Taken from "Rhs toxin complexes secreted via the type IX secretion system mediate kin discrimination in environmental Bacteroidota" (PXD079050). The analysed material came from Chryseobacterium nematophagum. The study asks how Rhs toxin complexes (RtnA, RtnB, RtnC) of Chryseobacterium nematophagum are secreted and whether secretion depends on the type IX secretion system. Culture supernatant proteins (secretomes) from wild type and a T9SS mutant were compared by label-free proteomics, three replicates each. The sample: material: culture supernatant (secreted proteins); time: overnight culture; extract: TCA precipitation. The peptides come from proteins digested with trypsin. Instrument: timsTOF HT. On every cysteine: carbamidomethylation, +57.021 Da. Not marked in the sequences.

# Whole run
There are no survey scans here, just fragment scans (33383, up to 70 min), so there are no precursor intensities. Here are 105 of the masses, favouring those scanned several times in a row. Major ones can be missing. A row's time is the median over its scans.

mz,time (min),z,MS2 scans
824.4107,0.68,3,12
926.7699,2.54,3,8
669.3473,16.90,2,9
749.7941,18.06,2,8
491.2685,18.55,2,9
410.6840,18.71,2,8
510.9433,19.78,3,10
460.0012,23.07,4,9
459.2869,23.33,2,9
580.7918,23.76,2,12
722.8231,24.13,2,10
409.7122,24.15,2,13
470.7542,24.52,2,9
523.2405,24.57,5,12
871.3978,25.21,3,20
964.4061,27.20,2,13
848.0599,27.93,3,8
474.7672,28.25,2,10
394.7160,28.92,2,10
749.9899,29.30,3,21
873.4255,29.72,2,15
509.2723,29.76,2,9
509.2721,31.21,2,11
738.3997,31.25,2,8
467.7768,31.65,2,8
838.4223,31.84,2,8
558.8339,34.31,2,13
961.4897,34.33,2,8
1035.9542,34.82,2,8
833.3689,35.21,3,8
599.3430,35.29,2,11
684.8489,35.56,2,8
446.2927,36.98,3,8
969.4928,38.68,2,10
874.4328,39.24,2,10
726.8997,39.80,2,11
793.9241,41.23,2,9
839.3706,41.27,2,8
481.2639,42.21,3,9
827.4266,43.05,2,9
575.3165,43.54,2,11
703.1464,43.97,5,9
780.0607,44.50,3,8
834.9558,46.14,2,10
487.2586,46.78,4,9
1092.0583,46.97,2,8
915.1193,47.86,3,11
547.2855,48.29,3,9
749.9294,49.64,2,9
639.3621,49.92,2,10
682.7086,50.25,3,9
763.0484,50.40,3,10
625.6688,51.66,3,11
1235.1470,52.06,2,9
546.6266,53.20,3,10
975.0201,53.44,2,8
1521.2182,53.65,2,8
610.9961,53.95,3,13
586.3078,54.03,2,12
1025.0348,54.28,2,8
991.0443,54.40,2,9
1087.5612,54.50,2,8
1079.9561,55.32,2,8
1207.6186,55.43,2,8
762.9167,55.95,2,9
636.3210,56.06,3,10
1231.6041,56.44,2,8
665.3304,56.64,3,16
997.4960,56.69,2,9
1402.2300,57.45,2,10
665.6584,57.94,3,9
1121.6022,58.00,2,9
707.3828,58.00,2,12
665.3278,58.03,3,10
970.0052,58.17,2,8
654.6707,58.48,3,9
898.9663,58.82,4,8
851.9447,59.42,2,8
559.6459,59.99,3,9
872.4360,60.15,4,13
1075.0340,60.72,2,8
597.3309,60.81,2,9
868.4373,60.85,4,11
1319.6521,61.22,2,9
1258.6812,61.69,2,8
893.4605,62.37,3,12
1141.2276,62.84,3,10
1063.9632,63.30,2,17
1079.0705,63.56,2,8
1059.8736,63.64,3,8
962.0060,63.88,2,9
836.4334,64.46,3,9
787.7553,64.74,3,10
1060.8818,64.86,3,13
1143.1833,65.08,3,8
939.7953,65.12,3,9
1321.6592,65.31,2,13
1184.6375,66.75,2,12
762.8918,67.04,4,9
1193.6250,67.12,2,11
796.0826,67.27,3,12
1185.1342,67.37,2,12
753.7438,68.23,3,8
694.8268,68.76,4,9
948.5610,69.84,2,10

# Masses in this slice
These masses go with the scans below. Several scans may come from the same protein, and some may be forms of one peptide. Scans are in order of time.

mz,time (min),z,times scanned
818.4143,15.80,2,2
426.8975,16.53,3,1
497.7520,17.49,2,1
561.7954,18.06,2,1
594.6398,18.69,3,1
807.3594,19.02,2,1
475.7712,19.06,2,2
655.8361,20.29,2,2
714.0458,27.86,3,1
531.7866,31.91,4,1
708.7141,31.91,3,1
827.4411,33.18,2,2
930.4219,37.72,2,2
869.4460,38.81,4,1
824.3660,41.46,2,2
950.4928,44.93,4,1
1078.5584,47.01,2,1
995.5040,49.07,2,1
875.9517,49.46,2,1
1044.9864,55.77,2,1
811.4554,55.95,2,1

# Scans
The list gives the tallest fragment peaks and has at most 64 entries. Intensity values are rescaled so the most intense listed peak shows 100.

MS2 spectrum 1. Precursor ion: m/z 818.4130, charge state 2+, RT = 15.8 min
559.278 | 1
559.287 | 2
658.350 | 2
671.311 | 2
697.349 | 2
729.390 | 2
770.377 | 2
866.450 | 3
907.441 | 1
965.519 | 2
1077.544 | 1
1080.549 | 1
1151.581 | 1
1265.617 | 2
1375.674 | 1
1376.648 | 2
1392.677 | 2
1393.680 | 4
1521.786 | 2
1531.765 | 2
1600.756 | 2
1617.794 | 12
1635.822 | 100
Proposed peptide: NKQNADVHAVSNNPK 99%
Source protein: MBL fold metallo-hydrolase (D1632_16035, A0A3M7L8J4)
Labelled peaks:
mz,ion
559.29,y5
658.35,y6
671.31,b6
697.35,y13²⁺
729.39,y7
770.38,b7
866.45,y8
907.44,b8
965.52,y9
1077.54,b10
1080.55,y10
1151.58,y11
1265.62,y12
1375.67,y13-H2O
1376.65,y13-NH3
1392.68,b13
1393.68,y13
1521.79,y14
1635.82,p

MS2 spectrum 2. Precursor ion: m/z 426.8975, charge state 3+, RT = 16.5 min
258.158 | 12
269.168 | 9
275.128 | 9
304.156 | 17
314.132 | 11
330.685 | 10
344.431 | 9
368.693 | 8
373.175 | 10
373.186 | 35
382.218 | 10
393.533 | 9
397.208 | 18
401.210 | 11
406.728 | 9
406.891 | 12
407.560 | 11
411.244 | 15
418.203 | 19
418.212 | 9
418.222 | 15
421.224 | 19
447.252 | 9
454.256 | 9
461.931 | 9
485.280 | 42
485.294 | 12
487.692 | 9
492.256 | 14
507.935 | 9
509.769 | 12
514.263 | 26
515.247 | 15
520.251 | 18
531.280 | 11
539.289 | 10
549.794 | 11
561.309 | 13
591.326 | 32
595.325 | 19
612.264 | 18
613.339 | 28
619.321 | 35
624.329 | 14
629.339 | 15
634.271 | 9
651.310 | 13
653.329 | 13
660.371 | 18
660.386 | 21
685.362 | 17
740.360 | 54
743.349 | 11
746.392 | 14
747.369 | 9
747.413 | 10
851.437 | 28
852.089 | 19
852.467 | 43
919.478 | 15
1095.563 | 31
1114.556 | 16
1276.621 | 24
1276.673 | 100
Proposed peptide: RTDFVKQQEK 98%
Source protein: GLPGLI family protein (D1632_02695, A0A3M7LFR4)
Labelled peaks:
mz,ion
258.16,b2
330.69,y5²⁺
373.19,b3
421.22,p-NH3³⁺
492.26,a4
514.26,y4-H2O
515.25,y4-NH3
520.25,b4
591.33,a5
619.32,b5
660.37,y5
747.41,b6
1114.56,b9-H2O

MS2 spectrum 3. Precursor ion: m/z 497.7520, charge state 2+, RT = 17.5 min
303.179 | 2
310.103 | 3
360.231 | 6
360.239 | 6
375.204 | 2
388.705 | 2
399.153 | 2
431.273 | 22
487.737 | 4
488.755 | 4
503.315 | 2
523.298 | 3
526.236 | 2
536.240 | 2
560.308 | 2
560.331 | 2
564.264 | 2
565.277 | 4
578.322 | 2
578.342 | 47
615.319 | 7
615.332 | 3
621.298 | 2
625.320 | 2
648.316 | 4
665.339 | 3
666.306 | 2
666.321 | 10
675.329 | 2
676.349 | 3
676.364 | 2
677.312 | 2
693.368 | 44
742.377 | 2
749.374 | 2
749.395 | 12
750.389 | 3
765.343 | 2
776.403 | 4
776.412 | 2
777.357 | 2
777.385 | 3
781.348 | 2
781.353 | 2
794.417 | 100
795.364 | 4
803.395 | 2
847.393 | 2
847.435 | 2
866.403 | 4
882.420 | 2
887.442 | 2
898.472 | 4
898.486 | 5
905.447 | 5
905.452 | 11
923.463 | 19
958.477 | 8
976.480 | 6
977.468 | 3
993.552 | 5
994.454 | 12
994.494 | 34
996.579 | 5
Proposed peptide: AETDFAGRK 99%
Source protein: GLPGLI family protein (D1632_02695, A0A3M7LFR4)
Labelled peaks:
mz,ion
360.24,y3
388.71,y7-H2O²⁺
399.15,b4-H2O
431.27,y4
578.34,y5
676.35,y6-NH3
693.37,y6
776.40,y7-H2O
777.39,y7-NH3
794.42,y7
905.45,y8-H2O
923.46,y8
994.49,p

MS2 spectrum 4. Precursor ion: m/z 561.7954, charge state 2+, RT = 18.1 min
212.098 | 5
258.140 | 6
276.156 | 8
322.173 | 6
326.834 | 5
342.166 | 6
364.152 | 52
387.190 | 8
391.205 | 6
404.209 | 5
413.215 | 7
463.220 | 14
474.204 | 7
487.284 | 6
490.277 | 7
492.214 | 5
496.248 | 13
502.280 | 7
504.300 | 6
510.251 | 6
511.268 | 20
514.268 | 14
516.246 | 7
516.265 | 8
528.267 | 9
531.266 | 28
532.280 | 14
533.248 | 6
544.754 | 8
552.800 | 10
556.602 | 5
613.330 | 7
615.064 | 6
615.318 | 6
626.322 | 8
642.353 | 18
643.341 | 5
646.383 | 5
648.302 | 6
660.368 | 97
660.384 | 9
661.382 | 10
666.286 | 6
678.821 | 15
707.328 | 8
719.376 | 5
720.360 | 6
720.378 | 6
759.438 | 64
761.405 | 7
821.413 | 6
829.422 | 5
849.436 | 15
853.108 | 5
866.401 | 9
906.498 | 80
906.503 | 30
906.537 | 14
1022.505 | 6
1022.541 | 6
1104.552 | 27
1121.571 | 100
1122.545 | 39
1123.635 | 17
Relative to scan 2, the neutral mass is about 156.09 Da lighter. Recurring here: that scan's y5. Shifted by that mass: scan 2's b4 to 364.15 (b3 here), b5 to 463.22 (b4 here).
Proposed peptide: TDFVKQQEK 99%
Source protein: GLPGLI family protein (D1632_02695, A0A3M7LFR4)
Labelled peaks:
mz,ion
276.16,y2
322.17,y5-NH3²⁺
364.15,b3
387.19,y3-NH3
404.21,y3
463.22,b4
511.27,y8²⁺
514.27,y4-H2O
532.28,y4
642.35,y5-H2O
643.34,y5-NH3
660.37,y5
719.38,b6
759.44,y6
829.42,b7-H2O
906.50,y7

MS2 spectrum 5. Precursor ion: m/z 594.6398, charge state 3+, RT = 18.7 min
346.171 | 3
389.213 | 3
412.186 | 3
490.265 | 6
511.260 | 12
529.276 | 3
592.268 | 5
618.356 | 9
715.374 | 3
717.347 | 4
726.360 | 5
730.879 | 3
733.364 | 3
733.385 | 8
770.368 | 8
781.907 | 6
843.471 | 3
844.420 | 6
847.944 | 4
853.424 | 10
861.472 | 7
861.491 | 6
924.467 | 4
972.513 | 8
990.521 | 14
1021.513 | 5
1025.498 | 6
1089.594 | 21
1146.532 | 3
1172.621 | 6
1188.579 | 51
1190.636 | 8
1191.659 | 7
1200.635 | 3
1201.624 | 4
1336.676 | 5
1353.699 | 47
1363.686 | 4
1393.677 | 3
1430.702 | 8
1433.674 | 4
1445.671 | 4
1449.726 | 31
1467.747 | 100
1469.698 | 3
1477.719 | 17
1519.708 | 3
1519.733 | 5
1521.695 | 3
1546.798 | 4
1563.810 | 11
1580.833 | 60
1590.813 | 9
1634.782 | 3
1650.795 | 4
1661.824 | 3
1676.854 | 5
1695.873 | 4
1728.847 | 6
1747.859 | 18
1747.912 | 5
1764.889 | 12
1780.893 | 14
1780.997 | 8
Proposed peptide: SNINYTVEKDKTNQK 99%
Source protein: GLPGLI family protein (D1632_02695, A0A3M7LFR4)
Labelled peaks:
mz,ion
389.21,y3
412.19,b4-NH3
490.27,y4
592.27,b5
618.36,y5
715.37,y6-H2O
733.39,y6
781.91,y13-H2O²⁺
843.47,y7-H2O
847.94,y14²⁺
861.47,y7
972.51,y8-H2O
990.52,y8
1089.59,y9
1146.53,b10-H2O
1172.62,y10-H2O
1190.64,y10
1336.68,y11-NH3
1353.70,y11
1393.68,b12
1449.73,y12-H2O
1467.75,y12
1563.81,y13-NH3
1580.83,y13
1676.85,y14-H2O

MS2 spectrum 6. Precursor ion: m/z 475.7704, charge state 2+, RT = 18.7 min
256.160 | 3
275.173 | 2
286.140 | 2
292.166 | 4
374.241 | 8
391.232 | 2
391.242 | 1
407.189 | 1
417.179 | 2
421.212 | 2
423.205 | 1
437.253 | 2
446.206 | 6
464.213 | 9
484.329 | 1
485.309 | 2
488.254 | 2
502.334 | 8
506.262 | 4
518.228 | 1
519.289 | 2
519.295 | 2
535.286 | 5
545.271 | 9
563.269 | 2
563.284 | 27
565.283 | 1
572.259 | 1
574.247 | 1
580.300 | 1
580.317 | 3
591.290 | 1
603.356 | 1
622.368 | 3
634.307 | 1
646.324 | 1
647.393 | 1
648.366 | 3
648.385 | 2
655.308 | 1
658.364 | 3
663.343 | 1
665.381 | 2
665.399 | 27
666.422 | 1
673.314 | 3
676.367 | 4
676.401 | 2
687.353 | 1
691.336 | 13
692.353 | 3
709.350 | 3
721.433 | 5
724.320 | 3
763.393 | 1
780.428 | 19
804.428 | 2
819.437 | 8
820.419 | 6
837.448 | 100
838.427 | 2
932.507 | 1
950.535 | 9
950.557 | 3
Proposed peptide: IGDYKVQK 99%
Source protein: GLPGLI family protein (D1632_02695, A0A3M7LFR4)
Labelled peaks:
mz,ion
275.17,y2
286.14,b3
292.17,internal YK
374.24,y3
391.23,internal YKV
464.21,internal GDYK
484.33,y4-H2O
485.31,y4-NH3
502.33,y4
506.26,internal DYKV
519.30,internal YKVQ
648.37,y5-NH3
665.40,y5
676.37,b6
763.39,y6-NH3
780.43,y6
804.43,b7
819.44,y7-H2O
820.42,y7-NH3
837.45,y7
950.54,p

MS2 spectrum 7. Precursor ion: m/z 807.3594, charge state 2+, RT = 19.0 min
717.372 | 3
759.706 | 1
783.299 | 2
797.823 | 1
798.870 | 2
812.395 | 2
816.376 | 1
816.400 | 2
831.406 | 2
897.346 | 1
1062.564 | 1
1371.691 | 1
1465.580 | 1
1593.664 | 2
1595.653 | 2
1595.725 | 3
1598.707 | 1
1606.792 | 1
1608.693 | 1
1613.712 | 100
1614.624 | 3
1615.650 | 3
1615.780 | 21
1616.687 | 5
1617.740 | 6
Proposed peptide: (pyro)-QGGGSGGGNQNPADMRK 60%
Source protein: GLPGLI family protein (D1632_02695, A0A3M7LFR4), if the peptide is right
Labelled peaks:
mz,ion
717.37,y6
783.30,b10
831.41,y7
897.35,b11
1613.71,p

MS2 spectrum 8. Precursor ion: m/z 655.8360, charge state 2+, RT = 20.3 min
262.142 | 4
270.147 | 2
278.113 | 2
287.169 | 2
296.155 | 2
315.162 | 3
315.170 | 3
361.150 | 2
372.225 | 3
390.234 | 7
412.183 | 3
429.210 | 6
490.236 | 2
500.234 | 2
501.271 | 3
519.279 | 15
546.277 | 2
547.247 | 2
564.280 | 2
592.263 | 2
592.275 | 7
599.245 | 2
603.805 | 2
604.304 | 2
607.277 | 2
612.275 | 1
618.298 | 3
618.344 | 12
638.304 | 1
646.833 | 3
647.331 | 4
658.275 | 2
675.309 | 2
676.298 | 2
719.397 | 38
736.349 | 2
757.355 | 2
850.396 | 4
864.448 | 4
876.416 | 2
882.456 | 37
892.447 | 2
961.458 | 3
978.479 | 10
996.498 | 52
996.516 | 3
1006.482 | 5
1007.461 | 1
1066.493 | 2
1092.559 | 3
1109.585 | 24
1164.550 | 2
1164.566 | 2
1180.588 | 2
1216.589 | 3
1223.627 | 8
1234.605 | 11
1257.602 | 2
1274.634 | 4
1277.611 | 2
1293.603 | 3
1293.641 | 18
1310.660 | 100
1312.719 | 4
Relative to scan 5, the neutral mass is about 471.24 Da lighter. Shared peaks include scan 5's b5. Shifted by that mass: scan 5's y6 to 262.14 (y2 here), y7 to 390.23 (y3 here), y8 to 519.28 (y4 here), y9 to 618.34 (y5 here), y10 to 719.40 (y6 here).
Proposed peptide: SNINYTVEKDK 99%
Source protein: GLPGLI family protein (D1632_02695, A0A3M7LFR4)
Labelled peaks:
mz,ion
262.14,y2
278.11,internal NY
287.17,a3
315.17,b3
372.23,y3-H2O
390.23,y3
412.18,b4-NH3
429.21,b4
490.24,y8-NH3²⁺
501.27,y4-H2O
519.28,y4
564.28,a5
592.28,b5
603.81,y10-NH3²⁺
604.30,y10-NH3²⁺ 13C
618.34,y5
646.83,p-H2O²⁺
647.33,p-NH3²⁺
675.31,b6-H2O
676.30,b6-NH3
719.40,y6
864.45,y7-H2O
882.46,y7
978.48,y8-H2O
996.50,y8
1092.56,y9-NH3
1109.59,y9
1164.55,b10
1223.63,y10
1310.66,p

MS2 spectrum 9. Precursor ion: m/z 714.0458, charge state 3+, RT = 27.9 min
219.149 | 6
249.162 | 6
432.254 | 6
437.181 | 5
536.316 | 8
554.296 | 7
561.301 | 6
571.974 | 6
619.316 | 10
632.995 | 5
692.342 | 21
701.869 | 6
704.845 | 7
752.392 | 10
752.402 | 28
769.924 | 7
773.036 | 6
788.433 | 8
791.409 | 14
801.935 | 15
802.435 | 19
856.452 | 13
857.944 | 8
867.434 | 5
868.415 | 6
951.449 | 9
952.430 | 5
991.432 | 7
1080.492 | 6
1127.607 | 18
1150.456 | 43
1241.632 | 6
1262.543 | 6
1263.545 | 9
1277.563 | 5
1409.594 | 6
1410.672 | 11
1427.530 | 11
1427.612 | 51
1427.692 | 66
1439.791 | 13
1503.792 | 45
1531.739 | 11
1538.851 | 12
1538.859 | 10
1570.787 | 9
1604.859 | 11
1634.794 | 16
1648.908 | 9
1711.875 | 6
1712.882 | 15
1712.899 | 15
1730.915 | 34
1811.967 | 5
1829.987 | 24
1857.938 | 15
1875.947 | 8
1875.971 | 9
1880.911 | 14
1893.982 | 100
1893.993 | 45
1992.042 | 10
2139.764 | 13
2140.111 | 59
Proposed peptide: FVYQVTM(ox)KPEVANKNDIK 90%
Source protein: GLPGLI family protein (D1632_02695, A0A3M7LFR4)
Labelled peaks:
mz,ion
219.15,a2
619.32,b5-H2O
701.87,y12²⁺
752.39,y13²⁺
801.94,y14²⁺
802.44,y7
1127.61,y10
1439.79,y13-CH4SO
1503.79,y13
1538.86,y14-CH4SO
1634.79,b14-NH3
1712.90,y15-H2O
1730.92,y15
1829.99,y16-CH4SO
1875.97,y16-H2O
1880.91,b16
1893.98,y16
2140.11,p

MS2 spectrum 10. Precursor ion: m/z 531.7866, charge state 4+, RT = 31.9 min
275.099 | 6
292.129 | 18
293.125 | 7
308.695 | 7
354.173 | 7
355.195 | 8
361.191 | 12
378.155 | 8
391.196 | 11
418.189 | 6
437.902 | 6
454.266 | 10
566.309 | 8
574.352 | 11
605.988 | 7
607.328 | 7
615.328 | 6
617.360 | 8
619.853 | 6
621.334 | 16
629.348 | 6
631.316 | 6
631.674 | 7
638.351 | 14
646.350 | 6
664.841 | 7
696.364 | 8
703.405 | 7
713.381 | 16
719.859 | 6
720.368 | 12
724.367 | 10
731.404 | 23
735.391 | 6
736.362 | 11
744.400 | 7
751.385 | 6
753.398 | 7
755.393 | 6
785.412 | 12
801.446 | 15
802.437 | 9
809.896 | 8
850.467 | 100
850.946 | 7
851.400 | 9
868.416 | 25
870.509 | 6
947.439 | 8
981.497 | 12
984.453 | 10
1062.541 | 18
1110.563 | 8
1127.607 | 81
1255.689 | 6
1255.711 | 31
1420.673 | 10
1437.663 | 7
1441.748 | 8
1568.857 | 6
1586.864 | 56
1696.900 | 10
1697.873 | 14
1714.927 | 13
Compared with scan 9, the neutral mass is about 16.00 Da lighter. Shared peaks include scan 9's y7 and y10. Shifted by that mass, divided by the ion's charge: scan 9's y13²⁺ to 744.40, y15 to 1714.93.
Proposed peptide: FVYQVTMKPEVANKNDIK 90%
Source protein: GLPGLI family protein (D1632_02695, A0A3M7LFR4)
Labelled peaks:
mz,ion
361.19,internal TMK
391.20,internal VYQ
454.27,internal KPEV
617.36,y5
713.38,y6-H2O
720.37,b6-H2O
731.40,y6
735.39,y13-H2O²⁺
744.40,y13²⁺
785.41,y7-NH3
802.44,y7
851.40,b7-H2O
1110.56,y10-NH3
1127.61,y10
1255.71,y11
1568.86,y14-H2O
1586.86,y14
1696.90,y15-H2O
1697.87,y15-NH3
1714.93,y15

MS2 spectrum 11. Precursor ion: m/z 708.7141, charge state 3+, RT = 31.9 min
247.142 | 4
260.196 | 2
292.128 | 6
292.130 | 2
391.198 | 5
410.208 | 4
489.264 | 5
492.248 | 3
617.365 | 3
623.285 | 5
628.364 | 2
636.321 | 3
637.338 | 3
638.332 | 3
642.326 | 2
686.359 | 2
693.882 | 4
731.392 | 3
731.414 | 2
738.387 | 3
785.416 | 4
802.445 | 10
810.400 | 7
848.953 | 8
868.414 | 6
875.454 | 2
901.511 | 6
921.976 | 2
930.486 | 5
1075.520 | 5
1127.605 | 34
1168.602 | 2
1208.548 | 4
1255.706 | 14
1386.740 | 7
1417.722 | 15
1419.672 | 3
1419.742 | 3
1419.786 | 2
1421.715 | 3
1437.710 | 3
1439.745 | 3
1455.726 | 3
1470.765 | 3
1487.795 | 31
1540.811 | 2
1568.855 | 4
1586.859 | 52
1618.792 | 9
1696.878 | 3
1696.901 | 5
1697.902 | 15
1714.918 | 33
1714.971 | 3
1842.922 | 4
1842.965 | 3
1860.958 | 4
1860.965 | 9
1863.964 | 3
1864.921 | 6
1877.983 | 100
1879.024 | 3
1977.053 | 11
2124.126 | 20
The same neutral mass as scan 10, at another charge and at about the same time. The peaks in common include that scan's y5, y6, y7, y10, y11, y14 and y15.
Proposed peptide: FVYQVTMKPEVANKNDIK 99%
Source protein: GLPGLI family protein (D1632_02695, A0A3M7LFR4)
Labelled peaks:
mz,ion
247.14,b2
260.20,y2
292.13,internal YQ
391.20,internal VYQ
410.21,b3
489.26,y4
492.25,internal YQVT
617.37,y5
628.36,y11²⁺
637.34,b5
693.88,y12²⁺
731.41,y6
738.39,b6
785.42,y7-NH3
802.45,y7
848.95,y15-H2O²⁺
875.45,b15²⁺
901.51,y8
930.49,y16-H2O²⁺
1127.61,y10
1255.71,y11
1386.74,y12
1470.77,y13-NH3
1487.80,y13
1568.86,y14-H2O
1586.86,y14
1696.90,y15-H2O
1697.90,y15-NH3
1714.92,y15
1860.96,y16-NH3
1864.92,b16
1877.98,y16
1977.05,y17
2124.13,p

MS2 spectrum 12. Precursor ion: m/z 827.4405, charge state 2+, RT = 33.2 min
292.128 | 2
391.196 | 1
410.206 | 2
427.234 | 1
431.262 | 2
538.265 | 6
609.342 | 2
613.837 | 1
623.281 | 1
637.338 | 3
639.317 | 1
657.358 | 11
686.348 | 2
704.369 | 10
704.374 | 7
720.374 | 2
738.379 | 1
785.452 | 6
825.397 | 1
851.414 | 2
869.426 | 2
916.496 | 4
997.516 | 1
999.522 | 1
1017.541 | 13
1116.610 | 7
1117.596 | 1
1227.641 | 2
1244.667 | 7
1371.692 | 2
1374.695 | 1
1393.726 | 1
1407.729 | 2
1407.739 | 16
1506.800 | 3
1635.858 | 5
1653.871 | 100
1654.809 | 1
Against scan 10, the neutral mass is about 470.25 Da lighter. Moved by the same mass: scan 10's y10 to 657.36 (y6 here), y11 to 785.45 (y7 here), y14 to 1116.61 (y10 here), y15 to 1244.67 (y11 here).
Proposed peptide: FVYQVTMKPEVANK 99%
Source protein: GLPGLI family protein (D1632_02695, A0A3M7LFR4)
Labelled peaks:
mz,ion
391.20,internal VYQ
410.21,b3
431.26,y4
538.27,b4
609.34,a5
613.84,y11-H2O²⁺
637.34,b5
657.36,y6
704.37,y12²⁺
720.37,b6-H2O
738.38,b6
785.45,y7
851.41,b7-H2O
869.43,b7
916.50,y8
997.52,b8
999.52,y9-H2O
1017.54,y9
1116.61,y10
1227.64,y11-NH3
1244.67,y11
1393.73,b12
1407.73,y12
1506.80,y13
1653.87,p

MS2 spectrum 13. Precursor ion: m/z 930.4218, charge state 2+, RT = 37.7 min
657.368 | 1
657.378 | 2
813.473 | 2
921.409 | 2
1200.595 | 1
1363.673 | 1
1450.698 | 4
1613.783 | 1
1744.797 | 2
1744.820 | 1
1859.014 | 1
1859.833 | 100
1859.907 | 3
Proposed peptide: DMYSYEEERPLNWK 90%
Source protein: GLPGLI family protein (D1632_02695, A0A3M7LFR4)
Labelled peaks:
mz,ion
657.37,y5
813.47,y6
921.41,p-H2O²⁺
1200.60,y9
1363.67,y10
1450.70,y11
1613.78,y12
1744.80,y13
1859.83,p

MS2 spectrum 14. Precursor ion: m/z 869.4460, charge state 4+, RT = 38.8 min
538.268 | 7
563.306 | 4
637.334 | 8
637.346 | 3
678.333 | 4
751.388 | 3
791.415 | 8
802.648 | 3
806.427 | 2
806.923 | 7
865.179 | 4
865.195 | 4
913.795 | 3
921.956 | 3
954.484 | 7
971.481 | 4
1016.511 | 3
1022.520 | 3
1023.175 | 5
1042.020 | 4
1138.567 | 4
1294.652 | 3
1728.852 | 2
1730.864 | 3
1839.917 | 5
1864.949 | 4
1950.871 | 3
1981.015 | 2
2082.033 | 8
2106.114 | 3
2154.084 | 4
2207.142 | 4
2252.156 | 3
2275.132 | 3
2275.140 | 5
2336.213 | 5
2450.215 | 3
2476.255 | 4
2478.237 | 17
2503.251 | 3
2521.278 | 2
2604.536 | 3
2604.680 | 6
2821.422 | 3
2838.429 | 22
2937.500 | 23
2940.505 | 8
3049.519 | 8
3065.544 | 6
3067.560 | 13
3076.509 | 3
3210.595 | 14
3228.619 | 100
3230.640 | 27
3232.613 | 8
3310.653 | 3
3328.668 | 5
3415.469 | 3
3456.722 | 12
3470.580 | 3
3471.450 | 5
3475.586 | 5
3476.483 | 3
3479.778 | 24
Relative to scan 11, the neutral mass is about 1350.63 Da heavier. The peaks in common include that scan's b5 and b16. Moved by the same mass: scan 11's y4 to 1839.92 (y16 here), y6 to 2082.03 (y18 here), y8 to 2252.16 (y20 here), y10 to 2478.24 (y22 here), y13 to 2838.43 (y25 here).
Proposed peptide: FVYQVTMKPEVANKNDIKTENAYLDISSEK 98%
Source protein: GLPGLI family protein (D1632_02695, A0A3M7LFR4)
Labelled peaks:
mz,ion
538.27,b4
563.31,y5
637.33,b5
678.33,y6
751.39,y20³⁺
791.42,y7
865.18,p-NH3⁴⁺
954.48,y8
971.48,b25³⁺
1022.52,y27³⁺
1294.65,y23-H2O²⁺
1839.92,y16
1864.95,b16
2082.03,y18
2106.11,b18
2207.14,b19
2252.16,y20
2336.21,b20
2450.22,b21
2478.24,y22
2503.25,b22-H2O
2521.28,b22
2821.42,y25-NH3
2838.43,y25
2937.50,y26
3065.54,y27
3210.60,y28-H2O
3228.62,y28
3310.65,b29-H2O
3328.67,b29

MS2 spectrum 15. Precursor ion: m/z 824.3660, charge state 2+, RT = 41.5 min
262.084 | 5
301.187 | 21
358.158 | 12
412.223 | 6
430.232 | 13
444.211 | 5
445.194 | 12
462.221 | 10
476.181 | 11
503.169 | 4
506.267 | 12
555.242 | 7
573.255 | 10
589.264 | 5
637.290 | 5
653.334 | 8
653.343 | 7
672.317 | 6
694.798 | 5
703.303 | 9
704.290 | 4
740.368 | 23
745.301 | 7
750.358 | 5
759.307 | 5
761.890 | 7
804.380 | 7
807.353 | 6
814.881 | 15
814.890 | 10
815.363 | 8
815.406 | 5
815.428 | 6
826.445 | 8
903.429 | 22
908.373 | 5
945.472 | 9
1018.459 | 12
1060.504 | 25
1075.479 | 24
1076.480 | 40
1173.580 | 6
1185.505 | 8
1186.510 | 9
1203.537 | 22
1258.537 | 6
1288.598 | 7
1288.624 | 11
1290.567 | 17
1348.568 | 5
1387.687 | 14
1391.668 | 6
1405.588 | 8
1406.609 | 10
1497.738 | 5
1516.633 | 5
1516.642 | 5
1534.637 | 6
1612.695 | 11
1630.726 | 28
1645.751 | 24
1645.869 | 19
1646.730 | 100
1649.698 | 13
Proposed peptide: IEDSQGDYSFDLMK 99%
Source protein: GLPGLI family protein (D1632_02695, A0A3M7LFR4)
Labelled peaks:
mz,ion
358.16,b3
445.19,b4
506.27,y4
555.24,b5-H2O
573.26,b5
653.33,y5
703.30,y12²⁺
740.37,y6
745.30,b7
759.31,y13-NH3²⁺
815.36,p-H2O²⁺
903.43,y7
908.37,b8
1018.46,y8
1075.48,y9
1186.51,y10-NH3
1203.54,y10
1290.57,y11
1405.59,y12
1516.63,y13-H2O
1534.64,y13

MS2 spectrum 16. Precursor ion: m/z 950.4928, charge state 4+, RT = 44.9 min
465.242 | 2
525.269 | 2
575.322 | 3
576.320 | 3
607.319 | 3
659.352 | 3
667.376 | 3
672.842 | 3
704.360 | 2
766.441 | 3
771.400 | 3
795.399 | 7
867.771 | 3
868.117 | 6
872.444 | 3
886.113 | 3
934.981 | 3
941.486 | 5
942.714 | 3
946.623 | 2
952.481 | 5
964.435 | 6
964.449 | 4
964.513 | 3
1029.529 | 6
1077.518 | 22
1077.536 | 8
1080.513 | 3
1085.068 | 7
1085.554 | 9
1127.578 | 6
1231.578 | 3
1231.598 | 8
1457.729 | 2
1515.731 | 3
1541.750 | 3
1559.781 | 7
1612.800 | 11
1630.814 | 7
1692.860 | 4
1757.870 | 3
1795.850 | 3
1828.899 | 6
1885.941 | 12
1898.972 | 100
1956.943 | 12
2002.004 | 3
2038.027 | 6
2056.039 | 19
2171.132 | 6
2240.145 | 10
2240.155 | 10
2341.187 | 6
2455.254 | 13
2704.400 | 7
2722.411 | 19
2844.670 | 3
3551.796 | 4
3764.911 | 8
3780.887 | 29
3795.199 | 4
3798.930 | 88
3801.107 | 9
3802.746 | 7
Proposed peptide: TFDSDREILPGINTALVAGHTPGHTAYFLENGKEK 90%
Source protein: MBL fold metallo-hydrolase (D1632_16035, A0A3M7L8J4)
Labelled peaks:
mz,ion
575.32,y5
672.84,b12²⁺
704.36,y6
867.77,b25³⁺
872.44,b16²⁺
964.44,b8
964.51,y8
1077.52,b9
1085.07,y20²⁺
1127.58,y9
1231.60,b11
1541.75,b14-H2O
1559.78,b14
1612.80,b30²⁺
1630.81,b15
1828.90,y16
1885.94,y17
1956.94,y18
2038.03,y19-H2O
2056.04,y19
2240.15,y21
2341.19,y22
2455.25,y23
2704.40,y26-H2O
2722.41,y26
3798.93,p

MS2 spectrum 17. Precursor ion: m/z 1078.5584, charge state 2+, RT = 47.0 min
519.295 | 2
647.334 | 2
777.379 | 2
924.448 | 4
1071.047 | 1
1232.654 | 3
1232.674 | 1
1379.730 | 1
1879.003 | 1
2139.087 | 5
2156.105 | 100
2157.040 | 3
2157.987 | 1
Proposed peptide: NYKIEEFPTLNQFGNTLK 60%
Source protein: GLPGLI family protein (D1632_02695, A0A3M7LFR4), if the peptide is right
Labelled peaks:
mz,ion
519.30,b4
777.38,b6
924.45,b7
1232.65,y11
1379.73,y12
1879.00,y16
2156.11,p

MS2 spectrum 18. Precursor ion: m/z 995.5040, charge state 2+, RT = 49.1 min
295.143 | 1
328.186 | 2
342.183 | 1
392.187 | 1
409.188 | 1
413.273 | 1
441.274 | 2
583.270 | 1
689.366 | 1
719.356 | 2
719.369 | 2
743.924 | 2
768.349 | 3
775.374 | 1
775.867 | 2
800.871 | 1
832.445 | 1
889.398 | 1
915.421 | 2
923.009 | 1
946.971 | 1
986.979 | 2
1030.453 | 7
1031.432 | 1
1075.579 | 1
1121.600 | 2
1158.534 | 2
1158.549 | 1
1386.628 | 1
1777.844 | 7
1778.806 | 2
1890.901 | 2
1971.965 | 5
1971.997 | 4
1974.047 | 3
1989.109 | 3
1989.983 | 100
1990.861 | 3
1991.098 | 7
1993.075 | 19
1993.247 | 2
Proposed peptide: no reliable match

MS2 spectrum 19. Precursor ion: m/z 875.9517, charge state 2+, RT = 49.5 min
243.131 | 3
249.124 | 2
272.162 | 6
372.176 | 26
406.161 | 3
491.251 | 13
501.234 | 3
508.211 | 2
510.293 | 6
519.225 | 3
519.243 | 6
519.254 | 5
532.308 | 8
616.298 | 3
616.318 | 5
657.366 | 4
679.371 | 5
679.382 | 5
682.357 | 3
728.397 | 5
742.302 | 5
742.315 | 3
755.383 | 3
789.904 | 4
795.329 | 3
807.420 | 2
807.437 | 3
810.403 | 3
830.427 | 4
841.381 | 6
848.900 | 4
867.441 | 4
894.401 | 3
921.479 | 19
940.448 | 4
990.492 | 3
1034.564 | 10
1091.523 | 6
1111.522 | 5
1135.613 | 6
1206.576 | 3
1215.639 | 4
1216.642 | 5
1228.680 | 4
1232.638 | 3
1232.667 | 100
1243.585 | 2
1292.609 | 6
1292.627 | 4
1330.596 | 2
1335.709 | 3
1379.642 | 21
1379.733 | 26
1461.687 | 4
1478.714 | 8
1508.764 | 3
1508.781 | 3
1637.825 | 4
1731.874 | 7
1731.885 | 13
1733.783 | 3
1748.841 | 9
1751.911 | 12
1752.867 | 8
Proposed peptide: IEEFPTLNQFGNTLK 99%
Source protein: GLPGLI family protein (D1632_02695, A0A3M7LFR4)
Labelled peaks:
mz,ion
243.13,b2
372.18,b3
406.16,internal EEF
491.25,a4
501.23,b4-H2O
519.24,b4
532.31,y5
616.30,b5
679.38,y6
807.44,y7
810.40,y14-H2O²⁺
830.43,b7
867.44,p-NH3²⁺
921.48,y8
1034.56,y9
1135.61,y10
1215.64,y11-NH3
1216.64,y11-NH3 13C
1232.67,y11
1379.73,y12
1508.78,y13
1637.83,y14

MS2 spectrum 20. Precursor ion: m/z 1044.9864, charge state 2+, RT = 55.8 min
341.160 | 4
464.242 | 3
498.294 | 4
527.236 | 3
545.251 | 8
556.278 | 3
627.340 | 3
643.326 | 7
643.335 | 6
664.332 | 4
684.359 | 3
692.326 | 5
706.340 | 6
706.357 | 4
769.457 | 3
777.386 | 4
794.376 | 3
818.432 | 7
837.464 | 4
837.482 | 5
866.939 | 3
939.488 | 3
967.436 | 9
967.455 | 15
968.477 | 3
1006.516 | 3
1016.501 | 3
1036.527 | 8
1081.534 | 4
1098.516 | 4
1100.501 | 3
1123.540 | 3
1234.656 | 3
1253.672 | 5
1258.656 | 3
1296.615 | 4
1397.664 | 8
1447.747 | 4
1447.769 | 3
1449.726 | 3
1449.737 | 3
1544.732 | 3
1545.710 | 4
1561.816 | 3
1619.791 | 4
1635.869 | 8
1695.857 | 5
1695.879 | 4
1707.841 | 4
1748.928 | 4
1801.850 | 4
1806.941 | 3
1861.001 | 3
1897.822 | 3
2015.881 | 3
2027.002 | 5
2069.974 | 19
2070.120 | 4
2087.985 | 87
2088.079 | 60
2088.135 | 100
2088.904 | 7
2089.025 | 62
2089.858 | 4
Proposed peptide: WTAWFTTDLPYQDGPYK 90%
Source protein: GLPGLI family protein (D1632_02695, A0A3M7LFR4)
Labelled peaks:
mz,ion
341.16,b3-H2O
545.25,b4
692.33,b5
967.46,y8
1296.62,y11
1397.66,y12
1544.73,y13
1801.85,y15

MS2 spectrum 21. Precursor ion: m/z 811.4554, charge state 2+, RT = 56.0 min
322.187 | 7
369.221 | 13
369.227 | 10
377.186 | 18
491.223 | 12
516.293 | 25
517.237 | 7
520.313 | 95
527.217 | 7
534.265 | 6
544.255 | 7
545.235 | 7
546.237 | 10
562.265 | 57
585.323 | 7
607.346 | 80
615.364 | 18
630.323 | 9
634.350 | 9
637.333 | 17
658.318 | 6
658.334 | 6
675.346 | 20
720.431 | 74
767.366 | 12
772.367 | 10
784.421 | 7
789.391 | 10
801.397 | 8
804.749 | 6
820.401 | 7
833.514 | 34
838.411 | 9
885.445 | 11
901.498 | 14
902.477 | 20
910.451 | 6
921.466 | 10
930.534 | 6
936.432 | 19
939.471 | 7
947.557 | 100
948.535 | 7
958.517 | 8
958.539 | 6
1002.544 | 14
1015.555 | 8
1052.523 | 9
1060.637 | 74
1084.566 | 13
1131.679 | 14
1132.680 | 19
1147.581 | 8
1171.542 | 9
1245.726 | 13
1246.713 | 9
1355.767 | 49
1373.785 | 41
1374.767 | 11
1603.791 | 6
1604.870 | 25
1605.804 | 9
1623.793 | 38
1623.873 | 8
Proposed peptide: TFQNAINILSPYIK 99%
Source protein: MBL fold metallo-hydrolase (D1632_16035, A0A3M7L8J4)
Labelled peaks:
mz,ion
377.19,b3
491.22,b4
520.31,y4
534.27,a5
544.26,b5-H2O
545.24,b5-NH3
562.27,b5
607.35,y5
658.32,b6-NH3
675.35,b6
720.43,y6
772.37,b7-NH3
789.39,b7
833.51,y7
885.45,b8-NH3
902.48,b8
930.53,y8-NH3
947.56,y8
1015.56,b9
1060.64,y9
1131.68,y10
1132.68,y10 13C
1245.73,y11
1355.77,y12-H2O
1373.79,y12

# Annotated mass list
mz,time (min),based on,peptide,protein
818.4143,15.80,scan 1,NKQNADVHAVSNNPK,MBL fold metallo-hydrolase (A0A3M7L8J4)
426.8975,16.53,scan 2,RTDFVKQQEK,GLPGLI family protein (A0A3M7LFR4)
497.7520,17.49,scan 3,AETDFAGRK,GLPGLI family protein (A0A3M7LFR4)
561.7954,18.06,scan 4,TDFVKQQEK,GLPGLI family protein (A0A3M7LFR4)
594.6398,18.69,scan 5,SNINYTVEKDKTNQK,GLPGLI family protein (A0A3M7LFR4)
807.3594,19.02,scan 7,(pyro)-QGGGSGGGNQNPADMRK (uncertain),"GLPGLI family protein (A0A3M7LFR4), if the peptide is right"
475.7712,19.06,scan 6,IGDYKVQK,GLPGLI family protein (A0A3M7LFR4)
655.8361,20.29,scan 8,SNINYTVEKDK,GLPGLI family protein (A0A3M7LFR4)
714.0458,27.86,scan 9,FVYQVTM(ox)KPEVANKNDIK,GLPGLI family protein (A0A3M7LFR4)
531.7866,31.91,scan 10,FVYQVTMKPEVANKNDIK,GLPGLI family protein (A0A3M7LFR4)
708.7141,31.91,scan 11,FVYQVTMKPEVANKNDIK,GLPGLI family protein (A0A3M7LFR4)
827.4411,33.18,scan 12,FVYQVTMKPEVANK,GLPGLI family protein (A0A3M7LFR4)
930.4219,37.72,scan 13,DMYSYEEERPLNWK,GLPGLI family protein (A0A3M7LFR4)
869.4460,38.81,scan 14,FVYQVTMKPEVANKNDIKTENAYLDISSEK,GLPGLI family protein (A0A3M7LFR4)
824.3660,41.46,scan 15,IEDSQGDYSFDLMK,GLPGLI family protein (A0A3M7LFR4)
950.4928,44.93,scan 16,TFDSDREILPGINTALVAGHTPGHTAYFLENGKEK,MBL fold metallo-hydrolase (A0A3M7L8J4)
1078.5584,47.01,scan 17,NYKIEEFPTLNQFGNTLK (uncertain),"GLPGLI family protein (A0A3M7LFR4), if the peptide is right"
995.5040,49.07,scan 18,unassigned,-
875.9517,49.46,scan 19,IEEFPTLNQFGNTLK,GLPGLI family protein (A0A3M7LFR4)
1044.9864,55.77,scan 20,WTAWFTTDLPYQDGPYK,GLPGLI family protein (A0A3M7LFR4)
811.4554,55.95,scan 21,TFQNAINILSPYIK,MBL fold metallo-hydrolase (A0A3M7L8J4)

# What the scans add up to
- Scans 1, 16 and 21: 3 peptides of MBL fold metallo-hydrolase (D1632_16035, A0A3M7L8J4). These scans cover residues 173-201 and 207-241 of its 324 residues.
- Scans 2, 3, 4, 5, 6, 8, 9, 10, 11, 12, 13, 14, 15, 19 and 20: 13 peptides of GLPGLI family protein (D1632_02695, A0A3M7LFR4). These scans cover residues 23-52, 89-103, 113-126, 134-167, 178-191, 195-209 and 212-221 of its 288 residues. Scans 7 and 17 may belong here too.